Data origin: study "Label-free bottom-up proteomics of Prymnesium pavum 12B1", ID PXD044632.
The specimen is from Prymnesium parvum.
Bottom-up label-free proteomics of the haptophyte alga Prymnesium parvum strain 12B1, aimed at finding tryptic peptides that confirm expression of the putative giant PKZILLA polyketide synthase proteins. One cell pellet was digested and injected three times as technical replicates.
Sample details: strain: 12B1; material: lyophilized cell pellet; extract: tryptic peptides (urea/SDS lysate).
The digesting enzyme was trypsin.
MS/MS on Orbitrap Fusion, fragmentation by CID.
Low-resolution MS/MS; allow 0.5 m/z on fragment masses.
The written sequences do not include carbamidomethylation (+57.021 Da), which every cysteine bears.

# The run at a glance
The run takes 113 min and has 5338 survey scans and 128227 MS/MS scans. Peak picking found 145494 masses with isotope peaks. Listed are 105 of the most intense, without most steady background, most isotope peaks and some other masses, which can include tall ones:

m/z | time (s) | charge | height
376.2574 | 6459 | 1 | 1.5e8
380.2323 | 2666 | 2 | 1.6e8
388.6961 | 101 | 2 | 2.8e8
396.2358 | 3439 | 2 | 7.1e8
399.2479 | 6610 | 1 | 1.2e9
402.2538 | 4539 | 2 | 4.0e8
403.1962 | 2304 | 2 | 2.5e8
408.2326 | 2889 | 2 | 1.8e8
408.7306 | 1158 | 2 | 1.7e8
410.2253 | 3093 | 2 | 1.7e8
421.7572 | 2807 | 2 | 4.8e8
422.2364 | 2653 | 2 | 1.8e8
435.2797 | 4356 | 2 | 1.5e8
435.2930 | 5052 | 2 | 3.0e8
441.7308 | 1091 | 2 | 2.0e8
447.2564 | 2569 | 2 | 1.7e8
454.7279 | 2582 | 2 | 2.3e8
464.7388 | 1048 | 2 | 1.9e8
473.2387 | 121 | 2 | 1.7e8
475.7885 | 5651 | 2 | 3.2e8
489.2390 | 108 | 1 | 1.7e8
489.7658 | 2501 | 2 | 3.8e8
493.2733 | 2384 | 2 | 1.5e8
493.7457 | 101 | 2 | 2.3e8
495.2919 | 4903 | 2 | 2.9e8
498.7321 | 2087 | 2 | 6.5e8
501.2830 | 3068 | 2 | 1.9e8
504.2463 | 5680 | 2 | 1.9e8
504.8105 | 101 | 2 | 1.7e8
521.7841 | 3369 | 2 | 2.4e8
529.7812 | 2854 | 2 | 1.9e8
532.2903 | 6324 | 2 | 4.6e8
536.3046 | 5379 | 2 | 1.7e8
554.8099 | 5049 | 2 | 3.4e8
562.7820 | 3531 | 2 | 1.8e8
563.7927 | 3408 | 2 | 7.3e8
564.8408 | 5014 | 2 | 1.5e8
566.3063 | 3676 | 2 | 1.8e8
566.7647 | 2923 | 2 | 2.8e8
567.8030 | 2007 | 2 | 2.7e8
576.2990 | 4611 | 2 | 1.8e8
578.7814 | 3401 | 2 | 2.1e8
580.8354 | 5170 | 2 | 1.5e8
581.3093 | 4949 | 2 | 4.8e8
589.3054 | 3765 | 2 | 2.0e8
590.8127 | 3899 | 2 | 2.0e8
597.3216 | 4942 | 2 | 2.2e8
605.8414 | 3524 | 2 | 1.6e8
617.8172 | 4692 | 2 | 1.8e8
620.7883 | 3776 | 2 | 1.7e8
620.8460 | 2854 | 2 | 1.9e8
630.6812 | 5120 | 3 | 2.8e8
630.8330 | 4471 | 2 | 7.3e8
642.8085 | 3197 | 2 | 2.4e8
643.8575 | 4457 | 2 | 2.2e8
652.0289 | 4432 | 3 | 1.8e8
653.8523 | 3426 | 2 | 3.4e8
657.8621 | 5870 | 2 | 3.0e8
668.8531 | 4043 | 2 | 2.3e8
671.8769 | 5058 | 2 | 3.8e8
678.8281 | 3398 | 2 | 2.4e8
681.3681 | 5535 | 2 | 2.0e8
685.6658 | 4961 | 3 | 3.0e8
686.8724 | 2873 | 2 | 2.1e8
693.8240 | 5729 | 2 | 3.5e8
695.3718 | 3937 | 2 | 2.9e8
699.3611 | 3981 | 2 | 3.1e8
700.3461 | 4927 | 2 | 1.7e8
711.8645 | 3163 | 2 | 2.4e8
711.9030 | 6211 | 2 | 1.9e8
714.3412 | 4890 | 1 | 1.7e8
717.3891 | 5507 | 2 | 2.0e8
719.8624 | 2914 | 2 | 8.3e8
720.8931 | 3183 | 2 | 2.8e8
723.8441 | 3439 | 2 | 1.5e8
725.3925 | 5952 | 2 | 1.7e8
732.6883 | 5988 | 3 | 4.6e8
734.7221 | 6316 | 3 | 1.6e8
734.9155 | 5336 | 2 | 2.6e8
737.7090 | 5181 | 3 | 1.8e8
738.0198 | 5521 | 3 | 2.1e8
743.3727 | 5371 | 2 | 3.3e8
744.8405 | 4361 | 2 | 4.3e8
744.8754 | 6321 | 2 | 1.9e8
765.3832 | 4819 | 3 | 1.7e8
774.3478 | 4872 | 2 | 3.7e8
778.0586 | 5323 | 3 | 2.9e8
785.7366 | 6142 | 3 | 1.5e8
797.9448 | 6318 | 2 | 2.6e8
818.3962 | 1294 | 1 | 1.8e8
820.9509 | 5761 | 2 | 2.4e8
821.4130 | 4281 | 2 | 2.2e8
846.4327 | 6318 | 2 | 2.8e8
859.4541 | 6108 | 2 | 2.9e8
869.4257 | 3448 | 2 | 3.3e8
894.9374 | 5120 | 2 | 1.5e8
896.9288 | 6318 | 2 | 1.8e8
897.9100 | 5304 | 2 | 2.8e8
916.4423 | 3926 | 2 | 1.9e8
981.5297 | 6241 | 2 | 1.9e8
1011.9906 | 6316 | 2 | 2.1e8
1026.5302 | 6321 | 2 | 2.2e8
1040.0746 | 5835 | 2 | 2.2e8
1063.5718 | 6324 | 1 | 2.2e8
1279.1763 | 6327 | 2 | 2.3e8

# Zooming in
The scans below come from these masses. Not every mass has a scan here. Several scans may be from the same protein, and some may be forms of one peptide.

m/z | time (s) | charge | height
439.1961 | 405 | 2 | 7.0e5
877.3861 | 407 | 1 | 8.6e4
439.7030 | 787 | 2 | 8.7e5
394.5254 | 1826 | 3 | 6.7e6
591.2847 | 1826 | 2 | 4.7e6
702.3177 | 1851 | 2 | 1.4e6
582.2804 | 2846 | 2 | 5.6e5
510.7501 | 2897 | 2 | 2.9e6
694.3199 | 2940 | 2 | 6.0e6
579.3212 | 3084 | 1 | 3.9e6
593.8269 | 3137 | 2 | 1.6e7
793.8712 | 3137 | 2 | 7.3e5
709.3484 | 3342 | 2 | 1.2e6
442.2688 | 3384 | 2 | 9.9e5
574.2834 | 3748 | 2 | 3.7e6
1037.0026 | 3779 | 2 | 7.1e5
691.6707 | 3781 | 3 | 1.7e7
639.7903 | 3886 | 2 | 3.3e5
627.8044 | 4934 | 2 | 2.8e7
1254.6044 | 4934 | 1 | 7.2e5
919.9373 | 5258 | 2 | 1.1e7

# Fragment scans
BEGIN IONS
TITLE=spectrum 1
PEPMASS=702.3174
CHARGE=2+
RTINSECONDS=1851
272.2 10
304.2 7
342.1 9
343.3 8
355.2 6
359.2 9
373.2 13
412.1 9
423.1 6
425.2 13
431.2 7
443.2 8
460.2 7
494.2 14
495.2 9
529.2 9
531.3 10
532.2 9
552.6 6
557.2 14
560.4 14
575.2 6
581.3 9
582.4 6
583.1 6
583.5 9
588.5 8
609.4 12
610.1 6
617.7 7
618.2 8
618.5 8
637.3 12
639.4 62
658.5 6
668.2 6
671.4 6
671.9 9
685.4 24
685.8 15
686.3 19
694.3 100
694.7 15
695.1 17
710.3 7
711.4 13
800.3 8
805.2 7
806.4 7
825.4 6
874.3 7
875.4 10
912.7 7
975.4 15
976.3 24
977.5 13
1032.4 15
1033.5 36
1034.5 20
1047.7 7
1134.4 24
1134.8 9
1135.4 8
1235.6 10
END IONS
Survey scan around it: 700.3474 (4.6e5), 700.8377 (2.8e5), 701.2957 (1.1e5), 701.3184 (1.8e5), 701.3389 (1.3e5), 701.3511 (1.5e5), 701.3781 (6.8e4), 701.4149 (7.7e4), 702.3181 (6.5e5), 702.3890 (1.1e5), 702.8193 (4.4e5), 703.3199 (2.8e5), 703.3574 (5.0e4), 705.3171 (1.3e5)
Assigned peaks: 272.2: b3+ | 359.2: b4+ | 412.1: b5-H2O+ | 423.1: y3+ | 494.2: y4+ | 531.3: b6+ | 581.3: y5+ | 694.3: b7+ | 710.3: y6+
ID: AVTSATYESAM(ox)EK [0.99]
Source protein: Uncharacterized protein (AB1Y20_022036, A0AB34JER3)

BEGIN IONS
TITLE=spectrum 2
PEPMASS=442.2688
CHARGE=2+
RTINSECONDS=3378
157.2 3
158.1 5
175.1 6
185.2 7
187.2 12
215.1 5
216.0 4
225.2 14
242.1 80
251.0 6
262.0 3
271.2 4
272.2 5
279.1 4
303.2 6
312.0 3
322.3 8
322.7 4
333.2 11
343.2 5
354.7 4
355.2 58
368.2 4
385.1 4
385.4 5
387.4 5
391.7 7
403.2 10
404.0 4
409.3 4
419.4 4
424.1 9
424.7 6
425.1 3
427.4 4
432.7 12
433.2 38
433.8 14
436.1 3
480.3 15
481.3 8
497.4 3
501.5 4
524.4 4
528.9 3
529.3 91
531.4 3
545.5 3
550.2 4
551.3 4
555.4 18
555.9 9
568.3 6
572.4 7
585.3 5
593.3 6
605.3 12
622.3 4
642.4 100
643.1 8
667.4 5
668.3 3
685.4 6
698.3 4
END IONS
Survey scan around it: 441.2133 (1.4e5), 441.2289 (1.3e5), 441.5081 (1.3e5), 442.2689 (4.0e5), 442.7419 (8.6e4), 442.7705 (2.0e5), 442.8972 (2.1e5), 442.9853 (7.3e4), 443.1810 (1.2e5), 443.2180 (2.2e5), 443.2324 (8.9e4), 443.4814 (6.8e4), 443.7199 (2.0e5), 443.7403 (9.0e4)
Assigned peaks: 158.1: y1-NH3+ | 175.1: y1+ | 215.1: y2-NH3+ | 225.2: b2-NH3+ | 242.1: b2+ | 333.2: y3+ | 355.2: b3+ | 433.2: parent-H2O++ | 529.3: y5+ | 642.4: y6+
ID: LQLPVTGR [0.99]
Source protein: Protein kinase domain-containing protein (AB1Y20_021331, A0AB34JIE0)

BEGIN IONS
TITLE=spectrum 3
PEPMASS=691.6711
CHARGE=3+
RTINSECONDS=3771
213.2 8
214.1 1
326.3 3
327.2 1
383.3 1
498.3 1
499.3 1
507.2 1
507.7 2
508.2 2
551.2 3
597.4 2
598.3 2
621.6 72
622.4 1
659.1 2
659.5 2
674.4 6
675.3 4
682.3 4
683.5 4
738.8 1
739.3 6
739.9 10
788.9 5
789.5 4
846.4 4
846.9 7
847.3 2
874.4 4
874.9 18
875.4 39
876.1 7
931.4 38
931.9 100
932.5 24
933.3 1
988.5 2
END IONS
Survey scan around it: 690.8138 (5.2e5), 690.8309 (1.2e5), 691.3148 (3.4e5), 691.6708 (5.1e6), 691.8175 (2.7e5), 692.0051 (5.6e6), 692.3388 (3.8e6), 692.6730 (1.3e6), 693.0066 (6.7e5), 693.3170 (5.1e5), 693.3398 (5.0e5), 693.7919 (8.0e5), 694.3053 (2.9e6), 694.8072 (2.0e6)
Assigned peaks: 213.2: b2+ | 326.3: b3+ | 551.2: y10++ | 597.4: b6+ | 674.4: y5+ | 739.9: b15-H2O++ | 874.9: y16++ | 931.4: y17++
ID: VIIGDVDCTSPGGKPLCER [0.90]
Source protein: Thioredoxin domain-containing protein (AB1Y20_015108, A0AB34JWW3)

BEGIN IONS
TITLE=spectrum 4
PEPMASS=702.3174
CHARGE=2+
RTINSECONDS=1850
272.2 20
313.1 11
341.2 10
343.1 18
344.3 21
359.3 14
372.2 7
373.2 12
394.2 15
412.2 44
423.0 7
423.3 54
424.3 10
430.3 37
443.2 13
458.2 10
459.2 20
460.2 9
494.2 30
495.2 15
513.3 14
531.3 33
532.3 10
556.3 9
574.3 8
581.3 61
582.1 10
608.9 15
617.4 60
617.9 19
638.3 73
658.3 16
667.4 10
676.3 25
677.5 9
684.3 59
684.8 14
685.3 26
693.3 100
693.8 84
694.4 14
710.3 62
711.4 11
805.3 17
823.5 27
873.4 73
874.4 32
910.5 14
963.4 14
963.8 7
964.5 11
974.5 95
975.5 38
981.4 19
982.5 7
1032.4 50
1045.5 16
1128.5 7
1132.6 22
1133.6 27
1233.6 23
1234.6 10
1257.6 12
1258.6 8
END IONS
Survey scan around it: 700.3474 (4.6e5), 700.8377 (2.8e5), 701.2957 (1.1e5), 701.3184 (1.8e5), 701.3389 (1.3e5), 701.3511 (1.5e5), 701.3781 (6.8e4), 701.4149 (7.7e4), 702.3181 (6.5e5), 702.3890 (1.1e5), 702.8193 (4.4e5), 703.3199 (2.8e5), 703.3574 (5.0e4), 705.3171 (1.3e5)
The same precursor as scan 1 and at about the same time. Recurring here: that scan's b3+, b4+, b6+, y3+, y4+, y5+ and y6+.
Assigned peaks: 272.2: b3+ | 341.2: b4-H2O+ | 359.3: b4+ | 412.2: b5-H2O+ | 423.3: y3+ | 424.3: y3+ isotope | 430.3: b5+ | 494.2: y4+ | 513.3: b6-H2O+ | 531.3: b6+ | 532.3: b6+ isotope | 581.3: y5+ | 582.1: y5+ isotope | 617.4: y11++ | 676.3: b7-H2O+ | 677.5: b7-H2O+ isotope | 693.3: parent-H2O++ | 710.3: y6+ | 711.4: y6+ isotope | 805.3: b8-H2O+ | 823.5: b8+ | 873.4: y7+ | 874.4: y7+ isotope | 910.5: b9+ | 974.5: y8+ | 975.5: y8+ isotope | 981.4: b10+ | 982.5: b10+ isotope | 1045.5: y9+ | 1128.5: b11+ | 1132.6: y10+ | 1233.6: y11+ | 1234.6: y11+ isotope | 1257.6: b12+ | 1258.6: b12+ isotope
ID: AVTSATYESAM(ox)EK [0.99]
Source protein: Uncharacterized protein (AB1Y20_022036, A0AB34JER3)

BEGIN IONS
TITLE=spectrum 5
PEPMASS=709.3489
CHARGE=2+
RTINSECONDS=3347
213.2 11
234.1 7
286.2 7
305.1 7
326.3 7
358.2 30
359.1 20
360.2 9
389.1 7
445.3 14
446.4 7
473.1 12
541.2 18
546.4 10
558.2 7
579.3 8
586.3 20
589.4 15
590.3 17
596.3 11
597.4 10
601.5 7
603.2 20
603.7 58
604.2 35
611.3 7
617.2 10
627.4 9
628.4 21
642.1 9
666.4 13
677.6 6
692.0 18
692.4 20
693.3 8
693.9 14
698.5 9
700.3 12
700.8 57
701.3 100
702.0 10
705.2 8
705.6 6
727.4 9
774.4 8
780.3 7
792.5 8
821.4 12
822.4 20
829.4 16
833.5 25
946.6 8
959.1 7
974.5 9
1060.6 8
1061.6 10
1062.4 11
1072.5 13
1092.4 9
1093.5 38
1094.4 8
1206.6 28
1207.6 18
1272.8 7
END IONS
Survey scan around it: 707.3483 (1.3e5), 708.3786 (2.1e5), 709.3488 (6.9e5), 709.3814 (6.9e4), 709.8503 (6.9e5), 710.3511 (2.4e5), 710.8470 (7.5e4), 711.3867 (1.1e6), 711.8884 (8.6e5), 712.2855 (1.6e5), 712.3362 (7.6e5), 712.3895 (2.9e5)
Against scan 3, the neutral mass is about 655.31 Da lighter. Recurring here: that scan's b2+ and b3+. Moved by the same mass, divided by the ion's charge: that scan's y17++ to 603.7 (y12++ here).
Assigned peaks: 213.2: b2+ | 326.3: b3+ | 358.2: y4+ | 445.3: y5+ | 546.4: y6+ | 579.3: b6-H2O+ | 603.7: y12++ | 700.8: parent-H2O++ | 821.4: y8+ | 1060.6: b10+ | 1092.4: y11+
ID: VIIGDVDCTSPGGK [0.75]
Source protein: Thioredoxin domain-containing protein (AB1Y20_015108, A0AB34JWW3), if the peptide is right

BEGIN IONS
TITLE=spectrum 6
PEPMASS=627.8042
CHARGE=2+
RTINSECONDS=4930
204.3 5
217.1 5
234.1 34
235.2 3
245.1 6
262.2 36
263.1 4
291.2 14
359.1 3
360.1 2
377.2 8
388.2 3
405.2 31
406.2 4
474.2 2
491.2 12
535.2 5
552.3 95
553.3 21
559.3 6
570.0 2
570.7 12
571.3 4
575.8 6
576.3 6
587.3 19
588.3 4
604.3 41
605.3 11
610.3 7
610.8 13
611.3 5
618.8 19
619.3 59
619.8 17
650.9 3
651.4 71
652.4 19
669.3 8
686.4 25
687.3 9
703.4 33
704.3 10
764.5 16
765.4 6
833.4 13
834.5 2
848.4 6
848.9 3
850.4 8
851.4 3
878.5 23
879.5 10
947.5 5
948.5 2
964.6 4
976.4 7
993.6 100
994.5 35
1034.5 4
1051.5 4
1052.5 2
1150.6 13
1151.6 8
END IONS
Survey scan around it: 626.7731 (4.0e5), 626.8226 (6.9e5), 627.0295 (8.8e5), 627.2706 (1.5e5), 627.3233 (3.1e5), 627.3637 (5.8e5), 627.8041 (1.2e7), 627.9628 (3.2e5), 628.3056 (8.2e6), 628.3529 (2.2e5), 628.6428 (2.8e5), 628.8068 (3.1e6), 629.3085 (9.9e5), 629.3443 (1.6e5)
Assigned peaks: 204.3: y2+ | 234.1: a2+ | 245.1: b2-NH3+ | 262.2: b2+ | 291.2: y3+ | 359.1: b3-H2O+ | 377.2: b3+ | 388.2: y4-NH3+ | 405.2: y4+ | 406.2: y4+ isotope | 474.2: b4-NH3+ | 491.2: b4+ | 535.2: y5-NH3+ | 552.3: y5+ | 553.3: y5+ isotope | 570.7: y10++ | 576.3: a5+ | 587.3: b5-NH3+ | 588.3: b5-NH3+ isotope | 604.3: b5+ | 605.3: b5+ isotope | 619.3: parent-H2O++ | 651.4: y6+ | 652.4: y6+ isotope | 686.4: b6-NH3+ | 687.3: b6-NH3+ isotope | 703.4: b6+ | 704.3: b6+ isotope | 764.5: y7+ | 765.4: y7+ isotope | 833.4: b7-NH3+ | 834.5: b7-NH3+ isotope | 850.4: b7+ | 851.4: b7+ isotope | 878.5: y8+ | 879.5: y8+ isotope | 947.5: b8-NH3+ | 948.5: b8-NH3+ isotope | 964.6: b8+ | 976.4: y9-NH3+ | 993.6: y9+ | 994.5: y9+ isotope | 1034.5: b9-NH3+ | 1051.5: b9+ | 1052.5: b9+ isotope
ID: NFDNLVFNSGK [0.99]
Source protein: Thioredoxin domain-containing protein (AB1Y20_015108, A0AB34JWW3)

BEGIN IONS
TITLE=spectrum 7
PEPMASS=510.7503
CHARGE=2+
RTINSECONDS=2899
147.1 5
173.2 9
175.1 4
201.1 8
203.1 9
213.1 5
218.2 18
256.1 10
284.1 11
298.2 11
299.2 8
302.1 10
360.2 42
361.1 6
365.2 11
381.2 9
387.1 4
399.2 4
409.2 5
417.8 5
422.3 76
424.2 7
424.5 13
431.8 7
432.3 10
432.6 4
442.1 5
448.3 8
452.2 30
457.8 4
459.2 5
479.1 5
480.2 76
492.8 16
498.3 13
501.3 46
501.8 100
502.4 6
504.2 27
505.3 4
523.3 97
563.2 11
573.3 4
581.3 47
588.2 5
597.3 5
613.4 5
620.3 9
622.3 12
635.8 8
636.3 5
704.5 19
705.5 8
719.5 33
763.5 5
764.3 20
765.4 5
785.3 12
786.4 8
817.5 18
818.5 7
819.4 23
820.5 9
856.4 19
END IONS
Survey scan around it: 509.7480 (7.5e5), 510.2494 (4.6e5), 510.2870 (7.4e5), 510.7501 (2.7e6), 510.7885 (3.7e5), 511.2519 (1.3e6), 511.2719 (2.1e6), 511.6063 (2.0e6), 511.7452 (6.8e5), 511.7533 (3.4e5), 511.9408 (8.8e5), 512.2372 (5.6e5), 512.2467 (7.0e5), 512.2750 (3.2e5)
Assigned peaks: 147.1: y1+ | 201.1: y2-NH3+ | 218.2: y2+ | 284.1: b3-H2O+ | 302.1: b3+ | 360.2: y7++ | 365.2: y3+ | 381.2: b4-H2O+ | 399.2: b4+ | 417.8: y8++ | 422.3: y4+ | 480.2: b5-H2O+ | 498.3: b5+ | 501.8: parent-H2O++ | 523.3: y5+ | 581.3: b6-H2O+ | 622.3: y6+ | 719.5: y7+ | 785.3: b8-H2O+ | 817.5: y8-NH3+ | 818.5: y8-NH3+ isotope | 856.4: b9-H2O+
ID: EGDPVTGFAK [0.99]
Source protein: Uncharacterized protein (AB1Y20_022036, A0AB34JER3)

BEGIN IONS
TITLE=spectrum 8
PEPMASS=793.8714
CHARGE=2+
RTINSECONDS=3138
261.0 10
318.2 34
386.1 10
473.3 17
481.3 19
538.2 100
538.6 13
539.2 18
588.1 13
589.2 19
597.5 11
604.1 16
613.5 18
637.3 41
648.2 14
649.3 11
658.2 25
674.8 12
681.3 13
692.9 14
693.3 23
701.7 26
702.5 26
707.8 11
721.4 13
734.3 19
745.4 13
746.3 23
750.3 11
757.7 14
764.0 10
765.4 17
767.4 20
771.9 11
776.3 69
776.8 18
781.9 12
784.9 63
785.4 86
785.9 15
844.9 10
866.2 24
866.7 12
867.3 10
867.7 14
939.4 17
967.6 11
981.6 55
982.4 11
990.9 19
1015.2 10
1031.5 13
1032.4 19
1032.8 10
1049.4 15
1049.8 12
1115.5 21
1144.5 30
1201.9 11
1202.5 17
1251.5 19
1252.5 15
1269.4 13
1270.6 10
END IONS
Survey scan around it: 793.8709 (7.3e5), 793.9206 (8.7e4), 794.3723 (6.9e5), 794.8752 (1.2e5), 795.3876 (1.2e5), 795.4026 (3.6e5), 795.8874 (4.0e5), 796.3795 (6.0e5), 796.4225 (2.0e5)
Assigned peaks: 261.0: y3+ | 318.2: y4+ | 386.1: b4+ | 481.3: y5+ | 538.2: y6+ | 589.2: b6-NH3+ | 637.3: y7+ | 693.3: a7+ | 721.4: b7+ | 765.4: y8+ | 784.9: parent-H2O++ | 981.6: y10+ | 982.4: y10+ isotope | 1031.5: b10-H2O+ | 1032.4: b10-NH3+ | 1049.4: b10+ | 1144.5: y11+ | 1251.5: b12-H2O+
ID: ALSNGYDTQVGYGGGK [0.99]
Source protein: Bile salt export pump (AB1Y20_017390, A0AB34JN13)

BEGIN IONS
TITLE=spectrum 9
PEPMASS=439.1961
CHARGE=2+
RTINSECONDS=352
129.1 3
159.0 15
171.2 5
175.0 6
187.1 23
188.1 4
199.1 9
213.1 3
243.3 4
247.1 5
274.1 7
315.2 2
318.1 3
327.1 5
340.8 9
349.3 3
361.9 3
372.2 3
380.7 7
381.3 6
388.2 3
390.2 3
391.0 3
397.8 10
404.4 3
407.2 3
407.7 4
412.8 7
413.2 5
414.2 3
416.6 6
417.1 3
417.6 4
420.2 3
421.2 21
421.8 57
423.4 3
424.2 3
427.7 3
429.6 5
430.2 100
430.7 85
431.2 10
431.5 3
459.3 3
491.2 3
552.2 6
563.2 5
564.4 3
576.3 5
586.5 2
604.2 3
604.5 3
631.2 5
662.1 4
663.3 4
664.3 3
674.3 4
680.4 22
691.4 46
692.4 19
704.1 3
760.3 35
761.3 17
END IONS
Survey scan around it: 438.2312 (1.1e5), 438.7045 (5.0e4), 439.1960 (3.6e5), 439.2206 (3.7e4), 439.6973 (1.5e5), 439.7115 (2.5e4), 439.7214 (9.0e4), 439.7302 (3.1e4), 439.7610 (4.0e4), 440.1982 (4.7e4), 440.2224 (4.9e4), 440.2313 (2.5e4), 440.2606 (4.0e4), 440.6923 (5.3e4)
Assigned peaks: 159.0: a2+ | 187.1: b2+ | 247.1: y2+ | 274.1: b3+ | 388.2: b4+ | 430.2: parent-H2O++ | 604.2: y5+ | 631.2: b6+ | 691.4: y6+ | 692.4: y6+ isotope | 760.3: b7+ | 761.3: b7+ isotope
ID: DASNKDEV [0.99]
Source protein: Thioredoxin domain-containing protein (AB1Y20_015108, A0AB34JWW3)

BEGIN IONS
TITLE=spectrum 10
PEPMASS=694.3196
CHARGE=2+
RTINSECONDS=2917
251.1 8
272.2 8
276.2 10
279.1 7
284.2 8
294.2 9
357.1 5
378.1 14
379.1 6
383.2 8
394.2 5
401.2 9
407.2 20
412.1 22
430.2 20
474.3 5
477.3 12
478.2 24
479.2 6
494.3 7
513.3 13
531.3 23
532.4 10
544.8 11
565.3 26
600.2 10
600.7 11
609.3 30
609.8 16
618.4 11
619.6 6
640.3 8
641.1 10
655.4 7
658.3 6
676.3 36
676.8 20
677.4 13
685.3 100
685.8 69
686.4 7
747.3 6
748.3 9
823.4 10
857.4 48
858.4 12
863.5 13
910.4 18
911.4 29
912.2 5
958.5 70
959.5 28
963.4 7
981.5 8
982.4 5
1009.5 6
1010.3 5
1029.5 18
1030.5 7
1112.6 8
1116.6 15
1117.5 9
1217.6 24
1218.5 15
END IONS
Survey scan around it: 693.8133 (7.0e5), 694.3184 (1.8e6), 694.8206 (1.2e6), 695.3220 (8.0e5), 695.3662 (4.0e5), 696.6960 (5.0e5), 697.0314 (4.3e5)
Compared with scan 1, this peptide measures about 16.00 Da lighter. The peaks in common include that scan's b3+ and b6+. Moved by the same mass: that scan's y3+ to 407.2, y4+ to 478.2, y5+ to 565.3.
Assigned peaks: 272.2: b3+ | 276.2: y2+ | 407.2: y3+ | 430.2: b5+ | 478.2: y4+ | 479.2: y4+ isotope | 513.3: b6-H2O+ | 531.3: b6+ | 532.4: b6+ isotope | 565.3: y5+ | 609.3: y11++ | 676.3: b7-H2O+ or y6-H2O+ | 685.3: parent-H2O++ | 823.4: b8+ | 857.4: y7+ | 858.4: y7+ isotope | 910.4: b9+ | 958.5: y8+ | 959.5: y8+ isotope | 963.4: b10-H2O+ | 981.5: b10+ | 982.4: b10+ isotope | 1029.5: y9+ | 1030.5: y9+ isotope | 1112.6: b11+ | 1116.6: y10+ | 1117.5: y10+ isotope | 1217.6: y11+ | 1218.5: y11+ isotope
ID: AVTSATYESAMEK [0.99]
Source protein: Uncharacterized protein (AB1Y20_022036, A0AB34JER3)

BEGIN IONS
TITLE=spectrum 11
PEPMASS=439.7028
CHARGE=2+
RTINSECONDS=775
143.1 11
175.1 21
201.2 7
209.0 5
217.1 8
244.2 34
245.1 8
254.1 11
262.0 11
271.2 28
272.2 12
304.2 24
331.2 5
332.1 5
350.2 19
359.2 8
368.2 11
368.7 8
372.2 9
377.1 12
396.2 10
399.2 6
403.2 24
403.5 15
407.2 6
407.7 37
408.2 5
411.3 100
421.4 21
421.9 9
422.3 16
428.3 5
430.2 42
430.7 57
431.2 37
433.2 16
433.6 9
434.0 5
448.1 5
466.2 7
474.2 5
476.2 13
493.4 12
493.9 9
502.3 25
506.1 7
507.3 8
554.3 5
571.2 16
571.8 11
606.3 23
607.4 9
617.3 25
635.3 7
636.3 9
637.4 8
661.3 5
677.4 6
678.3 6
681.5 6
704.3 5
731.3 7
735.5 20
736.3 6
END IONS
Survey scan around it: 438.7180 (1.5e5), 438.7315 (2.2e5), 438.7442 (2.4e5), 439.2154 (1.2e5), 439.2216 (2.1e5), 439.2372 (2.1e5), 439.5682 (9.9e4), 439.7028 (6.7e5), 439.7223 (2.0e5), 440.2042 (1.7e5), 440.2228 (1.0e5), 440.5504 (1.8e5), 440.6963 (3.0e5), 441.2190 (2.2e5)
Assigned peaks: 175.1: y1+ | 262.0: b2+ | 304.2: y2+ | 359.2: b3-H2O+ | 377.1: b3+ | 403.2: y3+ | 430.7: parent-H2O++ | 476.2: b4+ | 502.3: y4+ | 617.3: y5+ | 704.3: b6+ | 731.3: y6+
ID: M(ox)NDVVER [0.99]
Source protein: Uncharacterized protein (AB1Y20_022036, A0AB34JER3)

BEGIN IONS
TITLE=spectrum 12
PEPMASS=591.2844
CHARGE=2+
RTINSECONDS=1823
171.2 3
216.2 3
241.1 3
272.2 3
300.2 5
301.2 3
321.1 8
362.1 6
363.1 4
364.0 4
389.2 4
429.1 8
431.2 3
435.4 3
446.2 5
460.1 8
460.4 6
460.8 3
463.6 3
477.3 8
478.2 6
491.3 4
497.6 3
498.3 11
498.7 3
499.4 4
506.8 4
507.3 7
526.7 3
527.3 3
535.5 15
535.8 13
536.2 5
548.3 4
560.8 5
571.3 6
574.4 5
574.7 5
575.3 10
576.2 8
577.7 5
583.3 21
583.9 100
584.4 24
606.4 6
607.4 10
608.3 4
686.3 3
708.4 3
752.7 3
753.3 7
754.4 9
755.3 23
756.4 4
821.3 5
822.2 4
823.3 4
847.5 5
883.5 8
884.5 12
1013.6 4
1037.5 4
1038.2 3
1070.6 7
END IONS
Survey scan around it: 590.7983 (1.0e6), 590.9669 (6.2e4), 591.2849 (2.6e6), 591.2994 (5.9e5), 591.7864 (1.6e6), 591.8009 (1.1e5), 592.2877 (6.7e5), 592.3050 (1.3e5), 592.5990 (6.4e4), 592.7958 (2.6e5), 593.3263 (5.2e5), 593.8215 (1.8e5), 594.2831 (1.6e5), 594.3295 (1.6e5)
Assigned peaks: 171.2: b2+ | 272.2: a3+ | 300.2: b3+ | 362.1: y3+ | 429.1: b4+ | 460.1: y4-NH3+ | 477.3: y4+ | 606.4: y5+ | 753.3: y6+
ID: LGEEFEDSKK [0.90]
Source protein: Thioredoxin domain-containing protein (AB1Y20_015108, A0AB34JWW3)

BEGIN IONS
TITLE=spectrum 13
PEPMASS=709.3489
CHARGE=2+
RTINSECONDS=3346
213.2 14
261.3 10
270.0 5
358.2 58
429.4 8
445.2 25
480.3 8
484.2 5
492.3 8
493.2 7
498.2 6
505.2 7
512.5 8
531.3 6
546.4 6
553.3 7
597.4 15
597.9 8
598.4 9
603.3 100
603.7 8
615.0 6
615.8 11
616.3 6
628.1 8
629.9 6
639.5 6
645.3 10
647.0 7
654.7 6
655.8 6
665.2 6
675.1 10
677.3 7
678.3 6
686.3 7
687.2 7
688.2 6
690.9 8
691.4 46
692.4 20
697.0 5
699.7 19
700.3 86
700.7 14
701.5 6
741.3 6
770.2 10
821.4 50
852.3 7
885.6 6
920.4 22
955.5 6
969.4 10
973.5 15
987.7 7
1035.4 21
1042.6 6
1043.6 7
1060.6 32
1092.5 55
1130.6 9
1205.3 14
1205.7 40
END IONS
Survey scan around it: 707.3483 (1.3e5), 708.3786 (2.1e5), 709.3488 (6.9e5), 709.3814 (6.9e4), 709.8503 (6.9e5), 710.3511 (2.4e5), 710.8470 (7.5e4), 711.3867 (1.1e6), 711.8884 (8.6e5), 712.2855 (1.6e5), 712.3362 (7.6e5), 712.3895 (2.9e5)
Compared with scan 3, this peptide measures about 655.31 Da lighter. Shared peaks include that scan's b2+ and b6+. Shifted by that mass, divided by the ion's charge: that scan's y17++ to 603.3 (y12++ here).
Assigned peaks: 213.2: b2+ | 261.3: y3+ | 358.2: y4+ | 445.2: y5+ | 480.3: b5-H2O+ | 498.2: b5+ | 546.4: y6+ | 597.4: b6+ | 603.3: y12++ | 700.3: parent-H2O++ | 821.4: y8+ | 920.4: y9+ | 955.5: b9-H2O+ | 973.5: b9+ | 1035.4: y10+ | 1042.6: b10-H2O+ | 1060.6: b10+ | 1092.5: y11+ | 1205.7: y12+
ID: VIIGDVDCTSPGGK [0.99]
Source protein: Thioredoxin domain-containing protein (AB1Y20_015108, A0AB34JWW3)

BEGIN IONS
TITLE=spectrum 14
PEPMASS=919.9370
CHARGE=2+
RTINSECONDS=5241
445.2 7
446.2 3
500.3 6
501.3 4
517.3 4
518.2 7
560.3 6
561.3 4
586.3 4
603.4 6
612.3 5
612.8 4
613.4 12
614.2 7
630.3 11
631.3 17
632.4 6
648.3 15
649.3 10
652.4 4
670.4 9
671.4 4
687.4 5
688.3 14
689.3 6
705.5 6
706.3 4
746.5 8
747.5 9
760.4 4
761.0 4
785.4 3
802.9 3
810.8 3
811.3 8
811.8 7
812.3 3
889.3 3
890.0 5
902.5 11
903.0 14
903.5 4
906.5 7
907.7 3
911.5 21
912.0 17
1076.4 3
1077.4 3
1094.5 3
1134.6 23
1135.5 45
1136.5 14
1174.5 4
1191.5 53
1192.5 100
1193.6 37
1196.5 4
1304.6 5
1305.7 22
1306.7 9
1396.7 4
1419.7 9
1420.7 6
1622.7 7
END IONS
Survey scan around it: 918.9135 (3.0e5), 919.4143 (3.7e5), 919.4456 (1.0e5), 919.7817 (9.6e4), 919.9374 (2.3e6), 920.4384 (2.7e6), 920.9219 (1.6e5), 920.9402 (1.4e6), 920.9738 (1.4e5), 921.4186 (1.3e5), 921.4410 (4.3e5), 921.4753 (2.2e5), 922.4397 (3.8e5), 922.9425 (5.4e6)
Assigned peaks: 517.3: b5-H2O+ | 518.2: b5-NH3+ | 560.3: y5+ | 630.3: b6-H2O+ | 631.3: b6-NH3+ | 632.4: b6-NH3+ isotope | 648.3: b6+ | 687.4: b7-H2O+ | 688.3: b7-NH3+ | 689.3: b7-NH3+ isotope | 705.5: b7+ | 746.5: y7+ | 760.4: y14++ | 785.4: b8-NH3+ | 906.5: y8+ | 907.7: y8+ isotope | 1134.6: y10+ | 1174.5: y11-NH3+ | 1191.5: y11+ | 1304.6: y12+
ID: FATTNLGPMCSVDNLAK [0.99]
Source protein: Thioredoxin domain-containing protein (AB1Y20_015108, A0AB34JWW3)

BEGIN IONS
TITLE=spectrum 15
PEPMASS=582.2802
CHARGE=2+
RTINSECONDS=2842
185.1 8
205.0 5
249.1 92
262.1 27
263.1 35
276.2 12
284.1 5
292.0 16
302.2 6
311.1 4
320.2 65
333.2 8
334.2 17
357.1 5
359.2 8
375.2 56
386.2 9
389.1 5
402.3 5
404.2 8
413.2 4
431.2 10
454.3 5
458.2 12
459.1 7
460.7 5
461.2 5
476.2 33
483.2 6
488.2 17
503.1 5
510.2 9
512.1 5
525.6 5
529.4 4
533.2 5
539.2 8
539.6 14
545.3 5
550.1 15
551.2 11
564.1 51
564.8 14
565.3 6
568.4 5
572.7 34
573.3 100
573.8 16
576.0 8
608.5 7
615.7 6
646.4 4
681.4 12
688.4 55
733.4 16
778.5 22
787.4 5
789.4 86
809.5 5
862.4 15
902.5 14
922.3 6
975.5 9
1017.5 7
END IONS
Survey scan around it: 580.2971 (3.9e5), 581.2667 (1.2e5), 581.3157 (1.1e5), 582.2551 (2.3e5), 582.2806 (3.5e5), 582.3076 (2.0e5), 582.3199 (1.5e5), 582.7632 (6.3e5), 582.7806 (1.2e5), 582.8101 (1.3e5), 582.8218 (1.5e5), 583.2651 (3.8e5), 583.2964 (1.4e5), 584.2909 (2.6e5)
Assigned peaks: 262.1: b2+ | 276.2: y2+ | 357.1: b3-H2O+ | 375.2: b3+ | 386.2: y7-H2O++ | 389.1: y3+ | 458.2: b4-H2O+ | 476.2: b4+ | 545.3: a5+ | 688.4: y6+ | 789.4: y7+ | 902.5: y8+ | 1017.5: b9+
ID: M(ox)NITPSDLEK [0.99]
Source protein: Uncharacterized protein (AB1Y20_022036, A0AB34JER3)

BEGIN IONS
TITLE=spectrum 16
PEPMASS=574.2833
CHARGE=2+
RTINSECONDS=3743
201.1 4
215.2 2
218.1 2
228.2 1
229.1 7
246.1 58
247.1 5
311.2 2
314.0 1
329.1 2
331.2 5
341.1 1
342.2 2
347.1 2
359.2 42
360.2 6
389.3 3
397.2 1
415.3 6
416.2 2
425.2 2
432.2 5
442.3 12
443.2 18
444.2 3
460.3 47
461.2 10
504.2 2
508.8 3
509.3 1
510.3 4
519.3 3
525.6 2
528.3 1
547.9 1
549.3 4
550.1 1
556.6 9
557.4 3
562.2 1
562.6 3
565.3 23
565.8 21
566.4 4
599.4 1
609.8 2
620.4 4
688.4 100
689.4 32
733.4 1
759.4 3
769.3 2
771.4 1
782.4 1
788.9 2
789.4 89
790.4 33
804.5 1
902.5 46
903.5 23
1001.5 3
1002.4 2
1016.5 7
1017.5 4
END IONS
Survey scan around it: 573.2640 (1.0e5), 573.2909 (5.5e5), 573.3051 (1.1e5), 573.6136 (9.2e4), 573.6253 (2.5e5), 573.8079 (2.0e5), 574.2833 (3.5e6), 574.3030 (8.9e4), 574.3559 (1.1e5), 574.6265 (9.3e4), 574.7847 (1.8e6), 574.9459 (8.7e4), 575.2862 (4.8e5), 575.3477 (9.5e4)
Compared with scan 15, this peptide measures about 15.99 Da lighter. Recurring here: that scan's y3+, y6+, y7+ and y8+. Moved by the same mass: that scan's b2+ to 246.1, b3+ to 359.2, b4+ to 460.3, b9+ to 1001.5.
Assigned peaks: 218.1: a2+ | 229.1: b2-NH3+ | 246.1: b2+ | 331.2: a3+ | 342.2: b3-NH3+ | 359.2: b3+ | 360.2: b3+ isotope | 389.3: y3+ | 432.2: a4+ | 442.3: b4-H2O+ | 443.2: b4-NH3+ | 444.2: b4-NH3+ isotope | 460.3: b4+ | 461.2: b4+ isotope | 504.2: y4+ | 508.8: y9++ | 565.3: parent-H2O++ | 688.4: y6+ | 689.4: y6+ isotope | 759.4: b7+ | 789.4: y7+ | 790.4: y7+ isotope | 902.5: y8+ | 903.5: y8+ isotope | 1001.5: b9+ | 1002.4: b9+ isotope | 1016.5: y9+ | 1017.5: y9+ isotope
ID: MNITPSDLEK [0.99]
Source protein: Uncharacterized protein (AB1Y20_022036, A0AB34JER3)

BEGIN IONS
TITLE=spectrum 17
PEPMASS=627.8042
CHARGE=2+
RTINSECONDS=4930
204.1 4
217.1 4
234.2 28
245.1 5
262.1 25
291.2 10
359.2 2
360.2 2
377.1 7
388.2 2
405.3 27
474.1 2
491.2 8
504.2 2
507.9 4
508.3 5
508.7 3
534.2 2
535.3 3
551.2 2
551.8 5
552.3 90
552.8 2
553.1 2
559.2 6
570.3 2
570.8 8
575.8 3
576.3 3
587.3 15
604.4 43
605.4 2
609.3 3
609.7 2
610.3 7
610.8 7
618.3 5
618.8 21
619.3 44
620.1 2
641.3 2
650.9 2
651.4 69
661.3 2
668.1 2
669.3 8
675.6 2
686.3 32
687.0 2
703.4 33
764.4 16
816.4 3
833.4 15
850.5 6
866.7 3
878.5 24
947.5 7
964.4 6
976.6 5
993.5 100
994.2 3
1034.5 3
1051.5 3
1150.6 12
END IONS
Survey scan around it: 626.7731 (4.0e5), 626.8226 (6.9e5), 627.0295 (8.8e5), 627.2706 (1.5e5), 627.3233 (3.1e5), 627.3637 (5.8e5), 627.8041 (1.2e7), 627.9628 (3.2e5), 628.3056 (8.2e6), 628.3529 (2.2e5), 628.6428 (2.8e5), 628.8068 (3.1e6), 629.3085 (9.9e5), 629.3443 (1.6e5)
Same precursor as scan 6 and at about the same time. Shared peaks include that scan's y3+, y4+, y5+, y6+, y7+, y8+, y9+ and y10++.
Assigned peaks: 204.1: y2+ | 234.2: a2+ | 245.1: b2-NH3+ | 262.1: b2+ | 291.2: y3+ | 359.2: b3-H2O+ | 377.1: b3+ | 388.2: y4-NH3+ | 405.3: y4+ | 491.2: b4+ | 534.2: y5-H2O+ | 535.3: y5-NH3+ | 552.3: y5+ | 570.8: y10++ | 576.3: a5+ | 587.3: b5-NH3+ | 604.4: b5+ | 605.4: b5+ isotope | 619.3: parent-H2O++ | 651.4: y6+ | 686.3: b6-NH3+ | 703.4: b6+ | 764.4: y7+ | 833.4: b7-NH3+ | 850.5: b7+ | 878.5: y8+ | 947.5: b8-NH3+ | 964.4: b8+ | 993.5: y9+ | 1034.5: b9-NH3+ | 1051.5: b9+
ID: NFDNLVFNSGK [0.99]
Source protein: Thioredoxin domain-containing protein (AB1Y20_015108, A0AB34JWW3)

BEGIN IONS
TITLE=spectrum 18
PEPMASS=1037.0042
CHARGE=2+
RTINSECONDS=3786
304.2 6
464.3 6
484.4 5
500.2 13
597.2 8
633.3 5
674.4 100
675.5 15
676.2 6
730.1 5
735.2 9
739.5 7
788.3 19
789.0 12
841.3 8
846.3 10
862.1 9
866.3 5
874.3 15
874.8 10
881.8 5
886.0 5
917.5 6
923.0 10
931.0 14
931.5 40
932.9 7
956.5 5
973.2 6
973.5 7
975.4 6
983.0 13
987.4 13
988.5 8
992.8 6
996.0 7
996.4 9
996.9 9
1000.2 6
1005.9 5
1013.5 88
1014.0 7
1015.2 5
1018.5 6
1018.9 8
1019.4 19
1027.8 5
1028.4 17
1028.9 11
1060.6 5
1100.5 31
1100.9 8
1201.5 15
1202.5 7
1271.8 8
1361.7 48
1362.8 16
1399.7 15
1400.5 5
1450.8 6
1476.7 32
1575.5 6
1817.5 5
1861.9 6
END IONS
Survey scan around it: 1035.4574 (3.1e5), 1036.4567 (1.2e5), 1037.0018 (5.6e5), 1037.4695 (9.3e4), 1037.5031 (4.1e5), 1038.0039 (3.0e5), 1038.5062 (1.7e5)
Same neutral mass as scan 3, in a different charge state and at about the same time. Shared peaks include that scan's b6+, y5+ and y17++.
Assigned peaks: 304.2: y2+ | 464.3: y3+ | 597.2: b6+ | 674.4: y5+ | 675.5: y5+ isotope | 788.3: y14++ | 846.3: y15++ | 874.3: y16++ | 931.0: y17++ | 956.5: b9-NH3+ | 973.5: b9+ | 987.4: y18++ | 996.4: y9-NH3+ | 1013.5: y9+ | 1028.9: parent-NH3++ | 1060.6: b10+ | 1100.5: y10+ | 1201.5: y11+ | 1202.5: y11+ isotope | 1361.7: y12+ | 1362.8: y12+ isotope | 1399.7: b14+ | 1400.5: b14+ isotope | 1476.7: y13+
ID: VIIGDVDCTSPGGKPLCER [0.99]
Source protein: Thioredoxin domain-containing protein (AB1Y20_015108, A0AB34JWW3)

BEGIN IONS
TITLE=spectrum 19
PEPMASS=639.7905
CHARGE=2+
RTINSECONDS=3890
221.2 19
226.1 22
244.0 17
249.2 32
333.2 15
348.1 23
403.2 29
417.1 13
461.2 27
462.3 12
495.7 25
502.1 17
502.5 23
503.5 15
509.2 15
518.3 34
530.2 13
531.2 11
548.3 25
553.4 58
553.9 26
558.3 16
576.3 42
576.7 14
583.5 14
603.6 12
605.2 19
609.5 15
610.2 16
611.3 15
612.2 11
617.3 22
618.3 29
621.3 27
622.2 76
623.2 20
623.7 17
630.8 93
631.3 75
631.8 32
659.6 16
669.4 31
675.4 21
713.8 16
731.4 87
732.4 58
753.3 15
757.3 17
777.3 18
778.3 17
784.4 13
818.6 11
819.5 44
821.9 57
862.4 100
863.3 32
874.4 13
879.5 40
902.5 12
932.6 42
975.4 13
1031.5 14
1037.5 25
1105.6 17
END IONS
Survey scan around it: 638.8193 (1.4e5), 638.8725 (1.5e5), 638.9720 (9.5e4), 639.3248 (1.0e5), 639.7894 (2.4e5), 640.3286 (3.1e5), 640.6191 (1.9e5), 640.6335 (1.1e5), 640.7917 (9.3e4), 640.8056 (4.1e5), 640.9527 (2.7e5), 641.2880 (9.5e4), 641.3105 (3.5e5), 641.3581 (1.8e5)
Against scan 11, the neutral mass is about 400.18 Da heavier. Recurring here: scan 11's y3+, y4+, y5+ and y6+. Moved by the same mass: that scan's b3+ to 777.3 (b6+ here).
Assigned peaks: 403.2: y3+ | 417.1: b3+ | 495.7: y8++ | 502.5: y4+ | 530.2: b4-H2O+ | 548.3: b4+ | 553.4: y9++ | 617.3: y5+ | 630.8: parent-H2O++ | 731.4: y6+ | 777.3: b6+ | 862.4: y7+ | 863.3: y7+ isotope | 975.4: b8+ | 1105.6: y9+
ID: (ac)-MDKMNDVVER [0.99]
Source protein: Uncharacterized protein (AB1Y20_022036, A0AB34JER3)

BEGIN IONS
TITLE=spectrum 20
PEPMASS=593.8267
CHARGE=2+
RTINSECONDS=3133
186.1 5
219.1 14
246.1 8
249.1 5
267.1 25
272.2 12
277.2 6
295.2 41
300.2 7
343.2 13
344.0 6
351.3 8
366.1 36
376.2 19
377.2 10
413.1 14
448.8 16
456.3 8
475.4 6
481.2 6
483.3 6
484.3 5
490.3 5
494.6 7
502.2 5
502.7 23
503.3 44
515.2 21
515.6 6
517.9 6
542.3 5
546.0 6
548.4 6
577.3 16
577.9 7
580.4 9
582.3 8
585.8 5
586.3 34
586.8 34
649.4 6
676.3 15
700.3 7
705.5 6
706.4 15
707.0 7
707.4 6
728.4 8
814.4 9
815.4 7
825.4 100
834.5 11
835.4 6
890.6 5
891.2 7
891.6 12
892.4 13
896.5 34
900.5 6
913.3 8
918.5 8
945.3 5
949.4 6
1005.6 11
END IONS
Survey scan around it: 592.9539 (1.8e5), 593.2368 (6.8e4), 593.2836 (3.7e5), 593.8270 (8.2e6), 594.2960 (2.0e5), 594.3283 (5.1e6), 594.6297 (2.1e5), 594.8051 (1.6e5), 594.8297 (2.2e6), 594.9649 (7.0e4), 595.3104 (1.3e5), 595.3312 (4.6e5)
Assigned peaks: -
ID: no confident match

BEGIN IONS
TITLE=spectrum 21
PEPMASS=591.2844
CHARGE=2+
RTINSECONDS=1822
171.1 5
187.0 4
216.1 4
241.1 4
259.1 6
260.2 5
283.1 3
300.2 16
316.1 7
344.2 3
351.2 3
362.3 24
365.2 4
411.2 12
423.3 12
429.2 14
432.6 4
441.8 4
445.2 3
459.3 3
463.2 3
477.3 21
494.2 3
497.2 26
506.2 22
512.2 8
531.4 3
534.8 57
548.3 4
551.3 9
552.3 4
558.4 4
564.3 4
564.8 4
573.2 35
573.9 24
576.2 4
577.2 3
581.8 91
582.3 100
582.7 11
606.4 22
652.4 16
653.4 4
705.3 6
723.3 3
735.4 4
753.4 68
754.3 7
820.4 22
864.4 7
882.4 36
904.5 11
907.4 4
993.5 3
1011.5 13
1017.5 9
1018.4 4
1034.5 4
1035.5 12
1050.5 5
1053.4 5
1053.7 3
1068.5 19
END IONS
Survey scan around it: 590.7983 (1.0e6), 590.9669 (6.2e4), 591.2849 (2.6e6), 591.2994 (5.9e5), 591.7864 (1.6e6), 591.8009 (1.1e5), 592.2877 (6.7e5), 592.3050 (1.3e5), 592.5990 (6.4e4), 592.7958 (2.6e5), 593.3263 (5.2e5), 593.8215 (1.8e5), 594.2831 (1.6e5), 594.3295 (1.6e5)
Same precursor as scan 12 and at about the same time. Shared peaks include scan 12's b2+, b3+, b4+, y3+, y4+, y5+ and y6+.
Assigned peaks: 171.1: b2+ | 300.2: b3+ | 344.2: y3-H2O+ | 362.3: y3+ | 411.2: b4-H2O+ | 429.2: b4+ | 441.8: y7++ | 459.3: y4-H2O+ | 477.3: y4+ | 497.2: y8-H2O++ | 506.2: y8++ | 534.8: y9++ | 548.3: a5+ | 558.4: b5-H2O+ | 576.2: b5+ | 582.3: parent-H2O++ | 606.4: y5+ | 705.3: b6+ | 735.4: y6-H2O+ | 753.4: y6+ | 754.3: y6+ isotope | 820.4: b7+ | 864.4: y7-H2O+ | 882.4: y7+ | 907.4: b8+ | 993.5: y8-H2O+ | 1011.5: y8+ | 1017.5: b9-H2O+ | 1035.5: b9+ | 1050.5: y9-H2O+ | 1068.5: y9+
ID: LGEEFEDSKK [0.99]
Source protein: Thioredoxin domain-containing protein (AB1Y20_015108, A0AB34JWW3)

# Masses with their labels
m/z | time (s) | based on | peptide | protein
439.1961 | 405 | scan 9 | DASNKDEV | Thioredoxin domain-containing protein (A0AB34JWW3)
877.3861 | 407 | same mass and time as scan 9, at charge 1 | DASNKDEV | Thioredoxin domain-containing protein (A0AB34JWW3)
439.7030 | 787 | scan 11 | M(ox)NDVVER | Uncharacterized protein (A0AB34JER3)
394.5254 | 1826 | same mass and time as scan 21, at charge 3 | LGEEFEDSKK | Thioredoxin domain-containing protein (A0AB34JWW3)
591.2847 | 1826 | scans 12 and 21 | LGEEFEDSKK | Thioredoxin domain-containing protein (A0AB34JWW3)
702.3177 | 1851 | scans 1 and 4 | AVTSATYESAM(ox)EK | Uncharacterized protein (A0AB34JER3)
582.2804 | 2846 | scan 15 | M(ox)NITPSDLEK | Uncharacterized protein (A0AB34JER3)
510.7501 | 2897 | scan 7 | EGDPVTGFAK | Uncharacterized protein (A0AB34JER3)
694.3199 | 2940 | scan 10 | AVTSATYESAMEK | Uncharacterized protein (A0AB34JER3)
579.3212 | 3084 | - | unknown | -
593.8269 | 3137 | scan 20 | unknown | -
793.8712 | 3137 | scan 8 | ALSNGYDTQVGYGGGK | Bile salt export pump (A0AB34JN13)
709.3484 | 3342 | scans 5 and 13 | VIIGDVDCTSPGGK | Thioredoxin domain-containing protein (A0AB34JWW3)
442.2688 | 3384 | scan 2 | LQLPVTGR | Protein kinase domain-containing protein (A0AB34JIE0)
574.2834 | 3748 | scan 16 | MNITPSDLEK | Uncharacterized protein (A0AB34JER3)
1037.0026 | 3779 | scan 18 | VIIGDVDCTSPGGKPLCER | Thioredoxin domain-containing protein (A0AB34JWW3)
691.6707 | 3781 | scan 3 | VIIGDVDCTSPGGKPLCER | Thioredoxin domain-containing protein (A0AB34JWW3)
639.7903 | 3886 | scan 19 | (ac)-MDKMNDVVER | Uncharacterized protein (A0AB34JER3)
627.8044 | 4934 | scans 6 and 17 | NFDNLVFNSGK | Thioredoxin domain-containing protein (A0AB34JWW3)
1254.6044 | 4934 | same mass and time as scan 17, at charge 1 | NFDNLVFNSGK | Thioredoxin domain-containing protein (A0AB34JWW3)
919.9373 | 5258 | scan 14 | FATTNLGPMCSVDNLAK | Thioredoxin domain-containing protein (A0AB34JWW3)

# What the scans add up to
- Scans 1, 4, 7, 10, 11, 15, 16 and 19: 5 peptides of Uncharacterized protein (AB1Y20_022036, A0AB34JER3). These scans cover residues 1-10, 13-25, 37-46 and 389-398 of its 414 residues.
- Scans 3, 6, 9, 12, 13, 14, 17, 18 and 21: 6 peptides of Thioredoxin domain-containing protein (AB1Y20_015108, A0AB34JWW3). These scans cover residues 26-36, 60-88, 122-138 and 217-224 of its 224 residues. Scan 5 may belong here too.